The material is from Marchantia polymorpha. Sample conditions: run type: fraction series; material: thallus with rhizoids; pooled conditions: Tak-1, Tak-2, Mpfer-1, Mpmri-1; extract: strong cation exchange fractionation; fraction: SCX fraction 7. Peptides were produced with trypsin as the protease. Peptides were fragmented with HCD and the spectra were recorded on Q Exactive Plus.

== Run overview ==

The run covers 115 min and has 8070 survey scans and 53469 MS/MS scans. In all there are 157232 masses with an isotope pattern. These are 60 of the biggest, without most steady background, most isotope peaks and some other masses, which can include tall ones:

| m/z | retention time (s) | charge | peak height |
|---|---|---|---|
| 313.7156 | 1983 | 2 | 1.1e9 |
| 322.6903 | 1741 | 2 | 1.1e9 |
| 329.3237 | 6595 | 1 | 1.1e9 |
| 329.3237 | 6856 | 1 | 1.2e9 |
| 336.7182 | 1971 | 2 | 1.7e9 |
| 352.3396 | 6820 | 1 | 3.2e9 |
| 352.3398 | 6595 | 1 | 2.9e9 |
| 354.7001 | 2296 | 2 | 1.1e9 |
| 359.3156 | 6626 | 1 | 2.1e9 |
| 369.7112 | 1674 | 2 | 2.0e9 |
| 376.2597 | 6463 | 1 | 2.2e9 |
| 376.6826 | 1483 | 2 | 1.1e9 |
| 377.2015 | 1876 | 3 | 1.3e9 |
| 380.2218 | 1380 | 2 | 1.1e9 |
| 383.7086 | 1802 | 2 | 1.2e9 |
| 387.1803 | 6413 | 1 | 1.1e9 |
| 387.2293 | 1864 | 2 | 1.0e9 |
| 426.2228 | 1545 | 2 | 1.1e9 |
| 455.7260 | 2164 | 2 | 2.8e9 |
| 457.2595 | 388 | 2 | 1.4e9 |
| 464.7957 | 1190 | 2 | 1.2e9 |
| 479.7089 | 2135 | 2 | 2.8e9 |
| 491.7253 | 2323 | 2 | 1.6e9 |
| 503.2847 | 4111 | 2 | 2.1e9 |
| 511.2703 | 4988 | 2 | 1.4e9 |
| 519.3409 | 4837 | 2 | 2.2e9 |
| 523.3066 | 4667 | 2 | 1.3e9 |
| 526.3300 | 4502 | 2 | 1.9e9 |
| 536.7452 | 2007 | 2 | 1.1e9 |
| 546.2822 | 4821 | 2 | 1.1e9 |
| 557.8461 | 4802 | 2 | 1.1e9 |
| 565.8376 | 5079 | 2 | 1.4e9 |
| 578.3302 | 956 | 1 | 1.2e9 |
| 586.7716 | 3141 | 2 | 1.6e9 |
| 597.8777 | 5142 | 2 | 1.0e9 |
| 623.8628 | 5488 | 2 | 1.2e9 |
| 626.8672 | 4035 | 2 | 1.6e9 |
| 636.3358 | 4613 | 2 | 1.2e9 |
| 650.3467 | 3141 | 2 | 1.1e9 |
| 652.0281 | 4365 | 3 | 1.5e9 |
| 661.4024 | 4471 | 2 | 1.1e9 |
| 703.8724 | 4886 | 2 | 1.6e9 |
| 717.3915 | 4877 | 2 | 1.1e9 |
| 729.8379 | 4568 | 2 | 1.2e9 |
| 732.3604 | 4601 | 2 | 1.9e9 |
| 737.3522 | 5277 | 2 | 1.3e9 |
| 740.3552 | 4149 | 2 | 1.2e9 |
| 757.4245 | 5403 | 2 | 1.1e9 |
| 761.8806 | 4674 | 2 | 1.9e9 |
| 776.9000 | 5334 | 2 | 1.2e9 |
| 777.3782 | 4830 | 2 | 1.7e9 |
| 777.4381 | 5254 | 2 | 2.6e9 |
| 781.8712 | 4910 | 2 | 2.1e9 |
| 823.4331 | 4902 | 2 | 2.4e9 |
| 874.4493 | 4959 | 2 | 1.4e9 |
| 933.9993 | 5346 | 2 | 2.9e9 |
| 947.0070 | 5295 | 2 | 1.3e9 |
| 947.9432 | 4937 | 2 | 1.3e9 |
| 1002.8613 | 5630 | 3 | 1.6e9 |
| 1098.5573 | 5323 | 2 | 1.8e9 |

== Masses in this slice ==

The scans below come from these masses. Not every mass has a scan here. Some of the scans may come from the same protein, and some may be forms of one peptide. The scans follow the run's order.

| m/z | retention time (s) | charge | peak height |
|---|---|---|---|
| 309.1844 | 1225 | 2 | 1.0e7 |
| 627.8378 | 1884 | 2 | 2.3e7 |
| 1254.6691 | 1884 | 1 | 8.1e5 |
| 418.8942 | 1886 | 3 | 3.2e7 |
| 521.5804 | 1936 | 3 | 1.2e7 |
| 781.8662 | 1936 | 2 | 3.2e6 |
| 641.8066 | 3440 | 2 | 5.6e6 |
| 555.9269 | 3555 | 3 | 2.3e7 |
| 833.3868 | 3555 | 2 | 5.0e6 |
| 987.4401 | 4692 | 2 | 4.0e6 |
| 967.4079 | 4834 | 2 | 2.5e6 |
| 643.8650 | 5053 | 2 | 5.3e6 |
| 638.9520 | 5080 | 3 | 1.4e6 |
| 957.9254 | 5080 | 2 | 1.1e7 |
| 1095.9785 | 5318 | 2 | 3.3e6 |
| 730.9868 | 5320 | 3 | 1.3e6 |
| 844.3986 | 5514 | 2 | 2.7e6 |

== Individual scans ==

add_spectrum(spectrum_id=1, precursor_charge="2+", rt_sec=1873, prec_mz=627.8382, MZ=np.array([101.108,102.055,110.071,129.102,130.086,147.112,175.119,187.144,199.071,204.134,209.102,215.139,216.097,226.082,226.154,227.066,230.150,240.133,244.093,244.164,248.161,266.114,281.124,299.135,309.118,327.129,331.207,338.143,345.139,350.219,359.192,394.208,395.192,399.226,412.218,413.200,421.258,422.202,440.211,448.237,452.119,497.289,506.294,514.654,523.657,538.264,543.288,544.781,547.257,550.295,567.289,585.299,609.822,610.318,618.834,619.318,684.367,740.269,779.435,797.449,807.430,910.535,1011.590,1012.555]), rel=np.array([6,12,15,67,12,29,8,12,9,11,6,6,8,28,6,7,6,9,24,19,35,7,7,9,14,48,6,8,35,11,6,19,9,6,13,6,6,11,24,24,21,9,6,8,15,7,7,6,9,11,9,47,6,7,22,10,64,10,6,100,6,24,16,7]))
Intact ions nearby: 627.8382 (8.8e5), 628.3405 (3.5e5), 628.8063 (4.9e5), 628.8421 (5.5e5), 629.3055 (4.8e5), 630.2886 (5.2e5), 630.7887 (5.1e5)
Marked peaks: 147.112 -> y1, 248.161 -> y2, 448.237 -> y4, 585.299 -> y5, 684.367 -> y6, 797.449 -> y7, 399.226 -> y7 2+, 910.535 -> y8, 1011.590 -> y9, 506.294 -> y9 2+, 244.093 -> b2, 345.139 -> b3, 807.430 -> b7, 129.102 -> y1-H2O, 130.086 -> y1-NH3, 230.150 -> y2-H2O, 359.192 -> y3-H2O, 567.289 -> y5-H2O, 779.435 -> y7-H2O, 497.289 -> y9-H2O 2+, 226.082 -> b2-H2O, 227.066 -> b2-NH3, 327.129 -> b3-H2O, 440.211 -> b4-H2O, 102.055 -> a1, 216.097 -> a2, 618.834 -> precursor-H2O 2+, 619.318 -> precursor-NH3 2+, 187.144 -> int. TI-CO, 209.102 -> int. HA, 215.139 -> int. TI, 338.143 -> int. HAE, 350.219 -> int. IVH, 421.258 -> int. IVHA, 101.108 -> immonium K, 110.071 -> immonium H
Proposed peptide: ENTIIVHAETK
Probability: 0.99

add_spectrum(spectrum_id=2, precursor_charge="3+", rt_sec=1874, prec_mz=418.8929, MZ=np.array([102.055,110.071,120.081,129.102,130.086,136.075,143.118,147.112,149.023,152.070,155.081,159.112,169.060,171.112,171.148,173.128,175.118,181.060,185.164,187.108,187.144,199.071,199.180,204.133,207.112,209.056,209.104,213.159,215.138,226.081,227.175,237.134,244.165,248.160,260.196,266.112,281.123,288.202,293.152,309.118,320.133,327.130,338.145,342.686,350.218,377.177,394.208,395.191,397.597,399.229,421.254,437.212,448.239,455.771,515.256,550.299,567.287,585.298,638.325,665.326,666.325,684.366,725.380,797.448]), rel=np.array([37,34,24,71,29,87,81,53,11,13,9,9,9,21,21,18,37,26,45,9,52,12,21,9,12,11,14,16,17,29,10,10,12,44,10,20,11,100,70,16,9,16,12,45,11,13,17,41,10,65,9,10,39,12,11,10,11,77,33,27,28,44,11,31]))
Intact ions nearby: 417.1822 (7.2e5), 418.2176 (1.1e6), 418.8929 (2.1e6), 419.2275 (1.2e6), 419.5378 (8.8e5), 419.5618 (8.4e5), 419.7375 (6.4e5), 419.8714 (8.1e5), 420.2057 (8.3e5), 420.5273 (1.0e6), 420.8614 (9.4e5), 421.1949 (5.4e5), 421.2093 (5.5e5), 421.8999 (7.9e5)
The same neutral mass as scan 1, at another charge and at about the same time. The peaks in common include scan 1's y1, y2, y4, y5, y6, y7 and y7 2+.
Marked peaks: 147.112 -> y1, 248.160 -> y2, 448.239 -> y4, 585.298 -> y5, 293.152 -> y5 2+, 684.366 -> y6, 342.686 -> y6 2+, 797.448 -> y7, 399.229 -> y7 2+, 455.771 -> y8 2+, 129.102 -> y1-H2O, 130.086 -> y1-NH3, 567.287 -> y5-H2O, 226.081 -> b2-H2O, 327.130 -> b3-H2O, 102.055 -> a1, 320.133 -> int. HAE-H2O, 338.145 -> int. HAE, 350.218 -> int. IVH, 421.254 -> int. IVHA, 437.212 -> int. VHAE, 110.071 -> immonium H
Proposed peptide: ENTIIVHAETK
Probability: 0.99

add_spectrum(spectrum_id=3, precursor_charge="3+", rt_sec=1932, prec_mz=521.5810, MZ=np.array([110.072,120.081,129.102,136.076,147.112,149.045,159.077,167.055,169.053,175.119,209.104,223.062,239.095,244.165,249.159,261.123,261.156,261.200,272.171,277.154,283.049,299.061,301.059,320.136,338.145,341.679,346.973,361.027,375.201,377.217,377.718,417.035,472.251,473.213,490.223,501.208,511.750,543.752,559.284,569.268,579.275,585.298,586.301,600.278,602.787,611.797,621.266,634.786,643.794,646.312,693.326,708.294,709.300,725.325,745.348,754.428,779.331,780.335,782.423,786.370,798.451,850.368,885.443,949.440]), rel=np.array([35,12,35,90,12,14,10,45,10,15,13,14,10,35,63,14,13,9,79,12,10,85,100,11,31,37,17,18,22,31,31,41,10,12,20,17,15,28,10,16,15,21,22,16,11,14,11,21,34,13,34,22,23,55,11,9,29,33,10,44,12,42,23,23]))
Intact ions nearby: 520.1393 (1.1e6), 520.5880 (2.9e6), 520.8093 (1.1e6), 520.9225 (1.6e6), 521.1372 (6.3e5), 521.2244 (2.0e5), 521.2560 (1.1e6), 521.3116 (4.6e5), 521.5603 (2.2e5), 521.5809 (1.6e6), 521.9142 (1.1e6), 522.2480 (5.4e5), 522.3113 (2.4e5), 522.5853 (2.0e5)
Marked peaks: 175.119 -> y1, 272.171 -> y2, 472.251 -> y4, 559.284 -> y5, 646.312 -> y6, 850.368 -> y8, 949.440 -> y9, 543.752 -> y10 2+, 579.275 -> y11 2+, 643.794 -> y12 2+, 725.325 -> y13 2+, 277.154 -> b2, 786.370 -> y8-CH4SO, 885.443 -> y9-CH4SO, 511.750 -> y10-CH4SO 2+, 611.797 -> y12-CH4SO 2+, 634.786 -> y12-H2O 2+, 693.326 -> y13-CH4SO 2+, 249.159 -> a2, 320.136 -> int. EAH-H2O, 338.145 -> int. EAH, 501.208 -> int. YEAH, 110.072 -> immonium H, 136.076 -> immonium Y
Proposed peptide: IYEAHVGM(+15.99)SSAEPR
Probability: 0.99
Probably co-isolated: IGREEPVASMDNGGK (3+), giving 147.112 -> y1, 261.156 -> y3, 375.201 -> y4, 490.223 -> y5, 585.298 -> b5, 621.266 -> y6, 708.294 -> y7, 779.331 -> y8

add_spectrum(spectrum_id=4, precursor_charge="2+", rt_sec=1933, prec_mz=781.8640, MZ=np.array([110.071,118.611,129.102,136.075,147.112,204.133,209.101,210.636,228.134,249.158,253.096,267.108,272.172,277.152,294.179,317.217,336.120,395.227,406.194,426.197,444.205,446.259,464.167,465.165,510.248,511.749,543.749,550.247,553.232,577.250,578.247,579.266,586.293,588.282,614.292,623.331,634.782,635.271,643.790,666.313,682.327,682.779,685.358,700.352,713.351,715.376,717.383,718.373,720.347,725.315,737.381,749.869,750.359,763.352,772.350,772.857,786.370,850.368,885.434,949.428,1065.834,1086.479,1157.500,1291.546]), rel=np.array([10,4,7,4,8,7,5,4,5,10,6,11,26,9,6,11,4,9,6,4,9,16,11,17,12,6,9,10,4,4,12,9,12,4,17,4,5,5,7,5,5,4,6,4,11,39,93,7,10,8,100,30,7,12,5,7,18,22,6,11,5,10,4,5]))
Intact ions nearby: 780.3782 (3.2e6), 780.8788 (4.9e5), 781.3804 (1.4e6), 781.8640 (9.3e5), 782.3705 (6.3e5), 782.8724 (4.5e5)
Same neutral mass as scan 3, at another charge and at about the same time. Recurring here: that scan's b2, y2, y8, y9, y10 2+, y11 2+, y12 2+ and y13 2+.
Marked peaks: 272.172 -> y2, 850.368 -> y8, 949.428 -> y9, 1086.479 -> y10, 543.749 -> y10 2+, 579.266 -> y11 2+, 643.790 -> y12 2+, 725.315 -> y13 2+, 277.152 -> b2, 406.194 -> b3, 614.292 -> b5, 713.351 -> b6, 1291.546 -> b12, 786.370 -> y8-CH4SO, 885.434 -> y9-CH4SO, 511.749 -> y10-CH4SO 2+, 634.782 -> y12-H2O 2+, 635.271 -> y12-NH3 2+, 249.158 -> a2, 586.293 -> a5, 685.358 -> a6, 772.857 -> precursor-H2O 2+, 110.071 -> immonium H, 136.075 -> immonium Y
Proposed peptide: IYEAHVGM(+15.99)SSAEPR
Probability: 0.99

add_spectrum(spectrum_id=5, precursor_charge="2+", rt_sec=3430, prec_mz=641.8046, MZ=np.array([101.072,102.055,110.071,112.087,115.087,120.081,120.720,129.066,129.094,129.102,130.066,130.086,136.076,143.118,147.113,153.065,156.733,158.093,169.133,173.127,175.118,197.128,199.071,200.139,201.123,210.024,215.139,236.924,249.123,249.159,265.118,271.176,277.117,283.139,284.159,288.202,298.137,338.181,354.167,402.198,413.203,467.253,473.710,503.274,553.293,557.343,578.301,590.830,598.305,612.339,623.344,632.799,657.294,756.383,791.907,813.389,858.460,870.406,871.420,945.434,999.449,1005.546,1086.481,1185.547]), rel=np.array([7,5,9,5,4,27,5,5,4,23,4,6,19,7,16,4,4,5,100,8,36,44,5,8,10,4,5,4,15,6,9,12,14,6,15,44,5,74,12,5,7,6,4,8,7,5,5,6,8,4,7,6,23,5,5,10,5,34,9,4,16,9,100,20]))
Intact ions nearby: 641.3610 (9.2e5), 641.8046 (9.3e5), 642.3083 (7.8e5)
Marked peaks: 175.118 -> y1, 338.181 -> y2, 657.294 -> y5, 813.389 -> y7, 870.406 -> y8, 999.449 -> y9, 1086.481 -> y10, 1185.547 -> y11, 197.128 -> b2, 284.159 -> b3, 413.203 -> b4, 945.434 -> b10, 158.093 -> y1-NH3, 169.133 -> a2, 632.799 -> precursor-H2O 2+, 102.055 -> immonium E, 112.087 -> immonium R-NH3, 120.081 -> immonium F, 136.076 -> immonium Y
Proposed peptide: PVSEGGVGFDYR
Probability: 0.99

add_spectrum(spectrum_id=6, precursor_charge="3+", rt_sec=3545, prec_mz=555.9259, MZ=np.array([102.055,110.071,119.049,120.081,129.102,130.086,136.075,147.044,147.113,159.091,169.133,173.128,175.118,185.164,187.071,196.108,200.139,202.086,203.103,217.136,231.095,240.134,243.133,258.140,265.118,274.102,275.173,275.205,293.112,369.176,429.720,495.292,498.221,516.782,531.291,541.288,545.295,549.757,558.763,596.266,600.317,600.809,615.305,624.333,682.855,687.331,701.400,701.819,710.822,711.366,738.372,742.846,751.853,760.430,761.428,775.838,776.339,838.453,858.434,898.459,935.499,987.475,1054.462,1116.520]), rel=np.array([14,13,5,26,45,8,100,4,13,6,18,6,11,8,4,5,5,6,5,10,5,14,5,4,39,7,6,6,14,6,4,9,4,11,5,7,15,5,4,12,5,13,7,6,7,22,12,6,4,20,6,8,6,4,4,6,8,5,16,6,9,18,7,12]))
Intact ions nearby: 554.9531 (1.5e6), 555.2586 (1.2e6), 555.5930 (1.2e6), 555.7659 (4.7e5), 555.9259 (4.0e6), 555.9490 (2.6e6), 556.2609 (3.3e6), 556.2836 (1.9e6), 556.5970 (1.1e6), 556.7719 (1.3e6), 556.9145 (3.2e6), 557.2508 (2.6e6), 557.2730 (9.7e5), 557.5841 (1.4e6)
Marked peaks: 147.113 -> y1, 275.205 -> y2, 495.292 -> y4, 624.333 -> y5, 711.366 -> y6, 858.434 -> y7, 429.720 -> y7 2+, 987.475 -> y8, 1116.520 -> y9, 558.763 -> y9 2+, 615.305 -> y10 2+, 687.331 -> y12 2+, 751.853 -> y13 2+, 293.112 -> b2, 129.102 -> y1-H2O, 130.086 -> y1-NH3, 549.757 -> y9-H2O 2+, 742.846 -> y13-H2O 2+, 265.118 -> a2, 187.071 -> int. EG, 243.133 -> int. LE, 274.102 -> int. EGS, 102.055 -> immonium E, 120.081 -> immonium F, 136.075 -> immonium Y
Proposed peptide: YEGSLEEFSEGYKK
Probability: 0.99

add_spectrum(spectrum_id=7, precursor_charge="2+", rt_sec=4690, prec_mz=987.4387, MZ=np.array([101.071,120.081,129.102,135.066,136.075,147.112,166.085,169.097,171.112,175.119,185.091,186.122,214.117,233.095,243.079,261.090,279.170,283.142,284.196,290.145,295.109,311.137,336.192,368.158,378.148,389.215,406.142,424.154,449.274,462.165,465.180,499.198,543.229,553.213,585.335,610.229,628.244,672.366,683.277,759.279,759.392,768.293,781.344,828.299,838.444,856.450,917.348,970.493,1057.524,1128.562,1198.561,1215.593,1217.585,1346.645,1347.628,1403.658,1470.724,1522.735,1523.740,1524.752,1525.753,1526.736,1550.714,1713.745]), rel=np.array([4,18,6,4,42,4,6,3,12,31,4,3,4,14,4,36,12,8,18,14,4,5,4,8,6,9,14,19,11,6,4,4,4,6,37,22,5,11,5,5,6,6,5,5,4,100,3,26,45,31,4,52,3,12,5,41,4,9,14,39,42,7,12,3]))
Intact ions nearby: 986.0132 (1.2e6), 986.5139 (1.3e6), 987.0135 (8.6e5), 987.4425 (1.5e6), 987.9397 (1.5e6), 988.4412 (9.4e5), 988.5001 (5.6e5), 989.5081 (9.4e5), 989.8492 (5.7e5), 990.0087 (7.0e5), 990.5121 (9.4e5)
Marked peaks: 175.119 -> y1, 290.145 -> y2, 389.215 -> y3, 585.335 -> y5, 672.366 -> y6, 759.392 -> y7, 856.450 -> y8, 970.493 -> y9, 1057.524 -> y10, 1128.562 -> y11, 1215.593 -> y12, 1346.645 -> y13, 1403.658 -> y14, 1550.714 -> y15, 261.090 -> b2, 424.154 -> b3, 628.244 -> b5, 759.279 -> b6, 917.348 -> b8, 838.444 -> y8-H2O, 1198.561 -> y12-NH3, 243.079 -> b2-H2O, 406.142 -> b3-H2O, 553.213 -> b4-H2O, 610.229 -> b5-H2O, 828.299 -> b7-H2O, 233.095 -> a2, 185.091 -> int. PS, 283.142 -> int. YF-CO, 295.109 -> int. MY, 311.137 -> int. YF, 368.158 -> int. YFG, 499.198 -> int. MYFG, 120.081 -> immonium F, 136.075 -> immonium Y
Proposed peptide: EMYFGMSASNPSSPVVDR
Probability: 0.99

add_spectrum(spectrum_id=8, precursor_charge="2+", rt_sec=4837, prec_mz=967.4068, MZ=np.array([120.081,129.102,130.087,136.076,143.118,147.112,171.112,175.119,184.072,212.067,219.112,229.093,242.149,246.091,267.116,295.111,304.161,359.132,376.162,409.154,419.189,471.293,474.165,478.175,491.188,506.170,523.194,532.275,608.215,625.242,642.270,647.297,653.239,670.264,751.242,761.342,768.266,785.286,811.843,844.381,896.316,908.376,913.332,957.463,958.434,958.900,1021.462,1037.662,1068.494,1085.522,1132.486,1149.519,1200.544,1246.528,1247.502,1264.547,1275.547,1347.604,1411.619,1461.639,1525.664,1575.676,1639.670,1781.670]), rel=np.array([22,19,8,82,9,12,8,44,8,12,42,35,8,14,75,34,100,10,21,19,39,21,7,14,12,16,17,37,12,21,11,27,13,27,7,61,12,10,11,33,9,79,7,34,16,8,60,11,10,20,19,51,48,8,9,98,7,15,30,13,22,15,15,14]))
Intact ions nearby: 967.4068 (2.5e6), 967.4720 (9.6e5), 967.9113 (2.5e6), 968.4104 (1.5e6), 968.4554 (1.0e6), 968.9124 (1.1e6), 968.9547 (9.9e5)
Marked peaks: 175.119 -> y1, 304.161 -> y2, 419.189 -> y3, 532.275 -> y4, 647.297 -> y5, 761.342 -> y6, 908.376 -> y7, 1021.462 -> y8, 1149.519 -> y9, 1264.547 -> y10, 1411.619 -> y11, 1525.664 -> y12, 295.111 -> b2, 409.154 -> b3, 523.194 -> b4, 670.264 -> b5, 785.286 -> b6, 844.381 -> y7-CH4SO, 957.463 -> y8-CH4SO, 1085.522 -> y9-CH4SO, 1132.486 -> y9-NH3, 1200.544 -> y10-CH4SO, 1246.528 -> y10-H2O, 811.843 -> y13-NH3 2+, 506.170 -> b4-NH3, 653.239 -> b5-NH3, 768.266 -> b6-NH3, 896.316 -> b7-NH3, 267.116 -> a2, 642.270 -> a5, 958.900 -> precursor-NH3 2+, 229.093 -> int. NN, 242.149 -> int. QL, 246.091 -> int. MN, 376.162 -> int. NNF, 491.188 -> int. NNFD, 120.081 -> immonium F, 136.076 -> immonium Y
Proposed peptide: YMNNFDQLM(+15.99)NDLDER
Probability: 0.99

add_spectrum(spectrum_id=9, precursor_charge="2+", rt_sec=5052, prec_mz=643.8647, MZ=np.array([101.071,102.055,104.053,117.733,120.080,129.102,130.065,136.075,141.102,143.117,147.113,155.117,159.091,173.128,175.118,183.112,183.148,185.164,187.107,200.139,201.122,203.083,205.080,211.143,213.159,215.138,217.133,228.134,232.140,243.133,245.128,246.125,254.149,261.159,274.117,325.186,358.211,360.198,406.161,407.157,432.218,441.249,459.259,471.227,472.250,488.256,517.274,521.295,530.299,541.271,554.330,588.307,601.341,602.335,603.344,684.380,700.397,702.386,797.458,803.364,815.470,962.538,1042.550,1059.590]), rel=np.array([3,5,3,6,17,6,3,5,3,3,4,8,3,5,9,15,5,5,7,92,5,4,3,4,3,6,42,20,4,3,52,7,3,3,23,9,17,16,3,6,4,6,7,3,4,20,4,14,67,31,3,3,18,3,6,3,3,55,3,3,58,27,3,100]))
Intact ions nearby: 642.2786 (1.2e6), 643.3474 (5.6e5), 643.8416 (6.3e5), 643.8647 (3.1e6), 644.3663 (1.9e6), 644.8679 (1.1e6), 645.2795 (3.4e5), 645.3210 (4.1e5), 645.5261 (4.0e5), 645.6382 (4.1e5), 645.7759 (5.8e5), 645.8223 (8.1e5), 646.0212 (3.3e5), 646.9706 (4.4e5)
Marked peaks: 175.118 -> y1, 232.140 -> y2, 360.198 -> y4, 488.256 -> y5, 601.341 -> y6, 702.386 -> y7, 815.470 -> y8, 962.538 -> y9, 1059.590 -> y10, 530.299 -> y10 2+, 228.134 -> b2, 325.186 -> b3, 472.250 -> b4, 471.227 -> y5-NH3, 684.380 -> y7-H2O, 797.458 -> y8-H2O, 521.295 -> y10-H2O 2+, 200.139 -> a2, 183.148 -> int. LP-CO, 211.143 -> int. LP, 215.138 -> int. LT, 217.133 -> int. PF-CO, 245.128 -> int. PF, 261.159 -> int. FL, 358.211 -> int. LPF, 459.259 -> int. PFLT, 700.397 -> int. PFLTLQ, 101.071 -> immonium Q, 120.080 -> immonium F
Proposed peptide: NLPFLTLQGAGR
Probability: 0.99

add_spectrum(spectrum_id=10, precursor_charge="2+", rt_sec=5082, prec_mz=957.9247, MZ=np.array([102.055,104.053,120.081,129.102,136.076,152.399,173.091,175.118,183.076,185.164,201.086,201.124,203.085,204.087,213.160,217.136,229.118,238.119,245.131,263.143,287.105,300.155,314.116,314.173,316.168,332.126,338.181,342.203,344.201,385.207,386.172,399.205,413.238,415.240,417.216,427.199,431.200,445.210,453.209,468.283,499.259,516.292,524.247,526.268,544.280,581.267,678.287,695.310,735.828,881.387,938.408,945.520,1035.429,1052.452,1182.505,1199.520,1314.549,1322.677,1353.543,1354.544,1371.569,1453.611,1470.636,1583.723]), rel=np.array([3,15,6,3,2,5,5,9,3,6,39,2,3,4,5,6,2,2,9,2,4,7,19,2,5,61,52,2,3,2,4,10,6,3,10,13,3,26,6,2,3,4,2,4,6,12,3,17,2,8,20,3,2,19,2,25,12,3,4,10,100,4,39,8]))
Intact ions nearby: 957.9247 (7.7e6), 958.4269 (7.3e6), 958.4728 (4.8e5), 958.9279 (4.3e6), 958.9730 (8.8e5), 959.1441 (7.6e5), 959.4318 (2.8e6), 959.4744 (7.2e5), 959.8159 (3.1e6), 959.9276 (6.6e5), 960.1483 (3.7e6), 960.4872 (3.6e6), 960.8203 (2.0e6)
Marked peaks: 175.118 -> y1, 338.181 -> y2, 453.209 -> y3, 524.247 -> y4, 581.267 -> y5, 695.310 -> y6, 881.387 -> y7, 938.408 -> y8, 1052.452 -> y9, 1199.520 -> y10, 1314.549 -> y11, 1371.569 -> y12, 1470.636 -> y13, 735.828 -> y13 2+, 1583.723 -> y14, 201.086 -> b2, 332.126 -> b3, 445.210 -> b4, 544.280 -> b5, 678.287 -> y6-NH3, 1035.429 -> y9-NH3, 1354.544 -> y12-NH3, 1453.611 -> y13-NH3, 183.076 -> b2-H2O, 314.116 -> b3-H2O, 427.199 -> b4-H2O, 526.268 -> b5-H2O, 102.055 -> a1, 173.091 -> a2, 417.216 -> a4, 185.164 -> int. LV-CO, 203.085 -> int. AM, 213.160 -> int. LV, 217.136 -> int. ML-CO, 245.131 -> int. ML, 316.168 -> int. AML, 344.201 -> int. MLV, 385.207 -> int. LVGD, 415.240 -> int. AMLV, 104.053 -> immonium M, 120.081 -> immonium F, 136.076 -> immonium Y
Proposed peptide: EAMLVGDFNGWNGADYR
Probability: 0.99

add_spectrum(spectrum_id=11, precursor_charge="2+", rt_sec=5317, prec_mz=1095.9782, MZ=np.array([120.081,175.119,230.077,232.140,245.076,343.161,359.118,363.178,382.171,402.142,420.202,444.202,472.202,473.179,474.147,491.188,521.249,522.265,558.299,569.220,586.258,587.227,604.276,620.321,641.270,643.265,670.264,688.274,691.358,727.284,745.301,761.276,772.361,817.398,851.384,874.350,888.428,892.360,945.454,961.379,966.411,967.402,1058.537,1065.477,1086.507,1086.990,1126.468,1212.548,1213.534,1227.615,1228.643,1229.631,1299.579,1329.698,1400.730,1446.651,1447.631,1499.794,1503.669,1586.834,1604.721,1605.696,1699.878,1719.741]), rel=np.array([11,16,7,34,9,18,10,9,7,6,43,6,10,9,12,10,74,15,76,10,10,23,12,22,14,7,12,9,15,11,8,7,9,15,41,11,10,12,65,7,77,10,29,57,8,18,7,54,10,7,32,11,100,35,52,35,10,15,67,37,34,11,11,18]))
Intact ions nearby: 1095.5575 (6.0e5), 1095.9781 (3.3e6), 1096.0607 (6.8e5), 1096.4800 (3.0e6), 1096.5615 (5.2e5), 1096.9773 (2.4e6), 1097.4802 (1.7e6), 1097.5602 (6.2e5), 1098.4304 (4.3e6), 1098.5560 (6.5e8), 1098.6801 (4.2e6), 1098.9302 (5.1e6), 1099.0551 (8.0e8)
Marked peaks: 175.119 -> y1, 232.140 -> y2, 363.178 -> y3, 420.202 -> y4, 521.249 -> y5, 620.321 -> y6, 691.358 -> y7, 851.384 -> y8, 966.411 -> y9, 1065.477 -> y10, 1212.548 -> y11, 1299.579 -> y12, 1446.651 -> y13, 1503.669 -> y14, 1604.721 -> y15, 1719.741 -> y16, 343.161 -> b4, 472.202 -> b5, 587.227 -> b6, 688.274 -> b7, 745.301 -> b8, 892.360 -> b9, 1126.468 -> b11, 569.220 -> b6-H2O, 670.264 -> b7-H2O, 727.284 -> b8-H2O, 874.350 -> b9-H2O, 961.379 -> b10-H2O, 230.077 -> int. GGD, 245.076 -> int. DE, 359.118 -> int. GGDE, 120.081 -> immonium F
Proposed peptide: LGGDEDTGFSFVDC(+57.02)AVTGMGR
Probability: 0.99

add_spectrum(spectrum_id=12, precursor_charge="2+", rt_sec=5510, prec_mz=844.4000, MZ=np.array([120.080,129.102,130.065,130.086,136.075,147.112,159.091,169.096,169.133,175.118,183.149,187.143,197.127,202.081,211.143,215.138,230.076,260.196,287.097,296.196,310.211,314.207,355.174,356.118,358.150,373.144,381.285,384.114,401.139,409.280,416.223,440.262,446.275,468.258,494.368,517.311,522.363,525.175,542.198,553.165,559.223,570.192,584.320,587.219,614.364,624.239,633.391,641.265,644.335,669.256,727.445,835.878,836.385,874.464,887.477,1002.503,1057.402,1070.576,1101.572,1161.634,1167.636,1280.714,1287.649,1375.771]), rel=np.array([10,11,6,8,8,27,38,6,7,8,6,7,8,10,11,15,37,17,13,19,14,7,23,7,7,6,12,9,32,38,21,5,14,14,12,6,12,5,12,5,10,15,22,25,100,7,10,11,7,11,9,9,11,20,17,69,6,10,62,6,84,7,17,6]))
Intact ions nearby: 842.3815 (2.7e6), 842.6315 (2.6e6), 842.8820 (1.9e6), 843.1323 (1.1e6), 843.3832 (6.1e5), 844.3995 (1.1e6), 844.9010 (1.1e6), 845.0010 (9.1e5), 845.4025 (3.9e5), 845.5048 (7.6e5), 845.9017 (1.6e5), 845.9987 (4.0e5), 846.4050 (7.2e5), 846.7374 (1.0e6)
Marked peaks: 147.112 -> y1, 260.196 -> y2, 446.275 -> y3, 517.311 -> y4, 614.364 -> y5, 727.445 -> y6, 887.477 -> y7, 1002.503 -> y8, 1101.572 -> y9, 1287.649 -> y10, 644.335 -> y10 2+, 230.076 -> b2, 287.097 -> b3, 401.139 -> b4, 587.219 -> b5, 129.102 -> y1-H2O, 130.086 -> y1-NH3, 384.114 -> b4-NH3, 570.192 -> b5-NH3, 669.256 -> b6-NH3, 1057.402 -> b9-NH3, 202.081 -> a2, 373.144 -> a4, 559.223 -> a5, 835.878 -> precursor-NH3 2+, 169.096 -> int. PA, 355.174 -> int. PAW, 358.150 -> int. GNW, 468.258 -> int. IPAW, 159.091 -> immonium W, 836.385 -> precursor-NH3 2+ 13C
Proposed peptide: NDGNWVDC(+57.02)IPAWIK
Probability: 0.99
Probably co-isolated: LPVVLPPVPPAVSEFK (2+), giving 211.143 -> b2, 310.211 -> b3, 409.280 -> b4, 522.363 -> b5, 874.464 -> y8, 1167.636 -> y11, 1280.714 -> y12

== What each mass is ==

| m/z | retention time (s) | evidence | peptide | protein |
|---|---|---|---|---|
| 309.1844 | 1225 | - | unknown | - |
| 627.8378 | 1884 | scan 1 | ENTIIVHAETK | pectinesterase (A0A176WSB1) |
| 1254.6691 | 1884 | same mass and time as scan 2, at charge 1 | ENTIIVHAETK | pectinesterase (A0A176WSB1) |
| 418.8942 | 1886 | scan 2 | ENTIIVHAETK | pectinesterase (A0A176WSB1) |
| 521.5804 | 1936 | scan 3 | IYEAHVGM(+15.99)SSAEPR | 1,4-alpha-glucan branching enzyme (A0A176VHX8) |
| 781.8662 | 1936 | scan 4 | IYEAHVGM(+15.99)SSAEPR | 1,4-alpha-glucan branching enzyme (A0A176VHX8) |
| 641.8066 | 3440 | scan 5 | PVSEGGVGFDYR | 1,4-alpha-glucan branching enzyme (A0A176VHX8) |
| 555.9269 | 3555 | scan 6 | YEGSLEEFSEGYKK | 1,4-alpha-glucan branching enzyme (A0A176VHX8) |
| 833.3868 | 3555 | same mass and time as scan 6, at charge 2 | YEGSLEEFSEGYKK | 1,4-alpha-glucan branching enzyme (A0A176VHX8) |
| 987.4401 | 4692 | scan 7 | EMYFGMSASNPSSPVVDR | 1,4-alpha-glucan branching enzyme (A0A176VHX8) |
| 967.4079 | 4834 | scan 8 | YMNNFDQLM(+15.99)NDLDER | 1,4-alpha-glucan branching enzyme (A0A176VHX8) |
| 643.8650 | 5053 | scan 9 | NLPFLTLQGAGR | pectinesterase (A0A176WSB1) |
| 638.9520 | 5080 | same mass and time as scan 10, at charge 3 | EAMLVGDFNGWNGADYR | 1,4-alpha-glucan branching enzyme (A0A176VHX8) |
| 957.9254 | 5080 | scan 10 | EAMLVGDFNGWNGADYR | 1,4-alpha-glucan branching enzyme (A0A176VHX8) |
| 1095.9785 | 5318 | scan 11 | LGGDEDTGFSFVDC(+57.02)AVTGMGR | pectinesterase (A0A176WSB1) |
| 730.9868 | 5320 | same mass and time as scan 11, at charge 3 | LGGDEDTGFSFVDC(+57.02)AVTGMGR | pectinesterase (A0A176WSB1) |
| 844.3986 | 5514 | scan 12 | NDGNWVDC(+57.02)IPAWIK | 1,4-alpha-glucan branching enzyme (A0A176VHX8) |

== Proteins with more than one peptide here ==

- Scans 1, 2, 9 and 11: 3 peptides of pectinesterase (AXG93_2587s1480, A0A176WSB1). These scans cover residues 140-162 and 278-298 of its 384 residues.
- Scans 3, 4, 5, 6, 7, 8, 10 and 12: 7 peptides of 1,4-alpha-glucan branching enzyme (AXG93_3873s1260, A0A176VHX8). These scans cover residues 135-148, 169-185, 220-233, 274-287, 501-512, 576-593 and 657-671 of its 831 residues.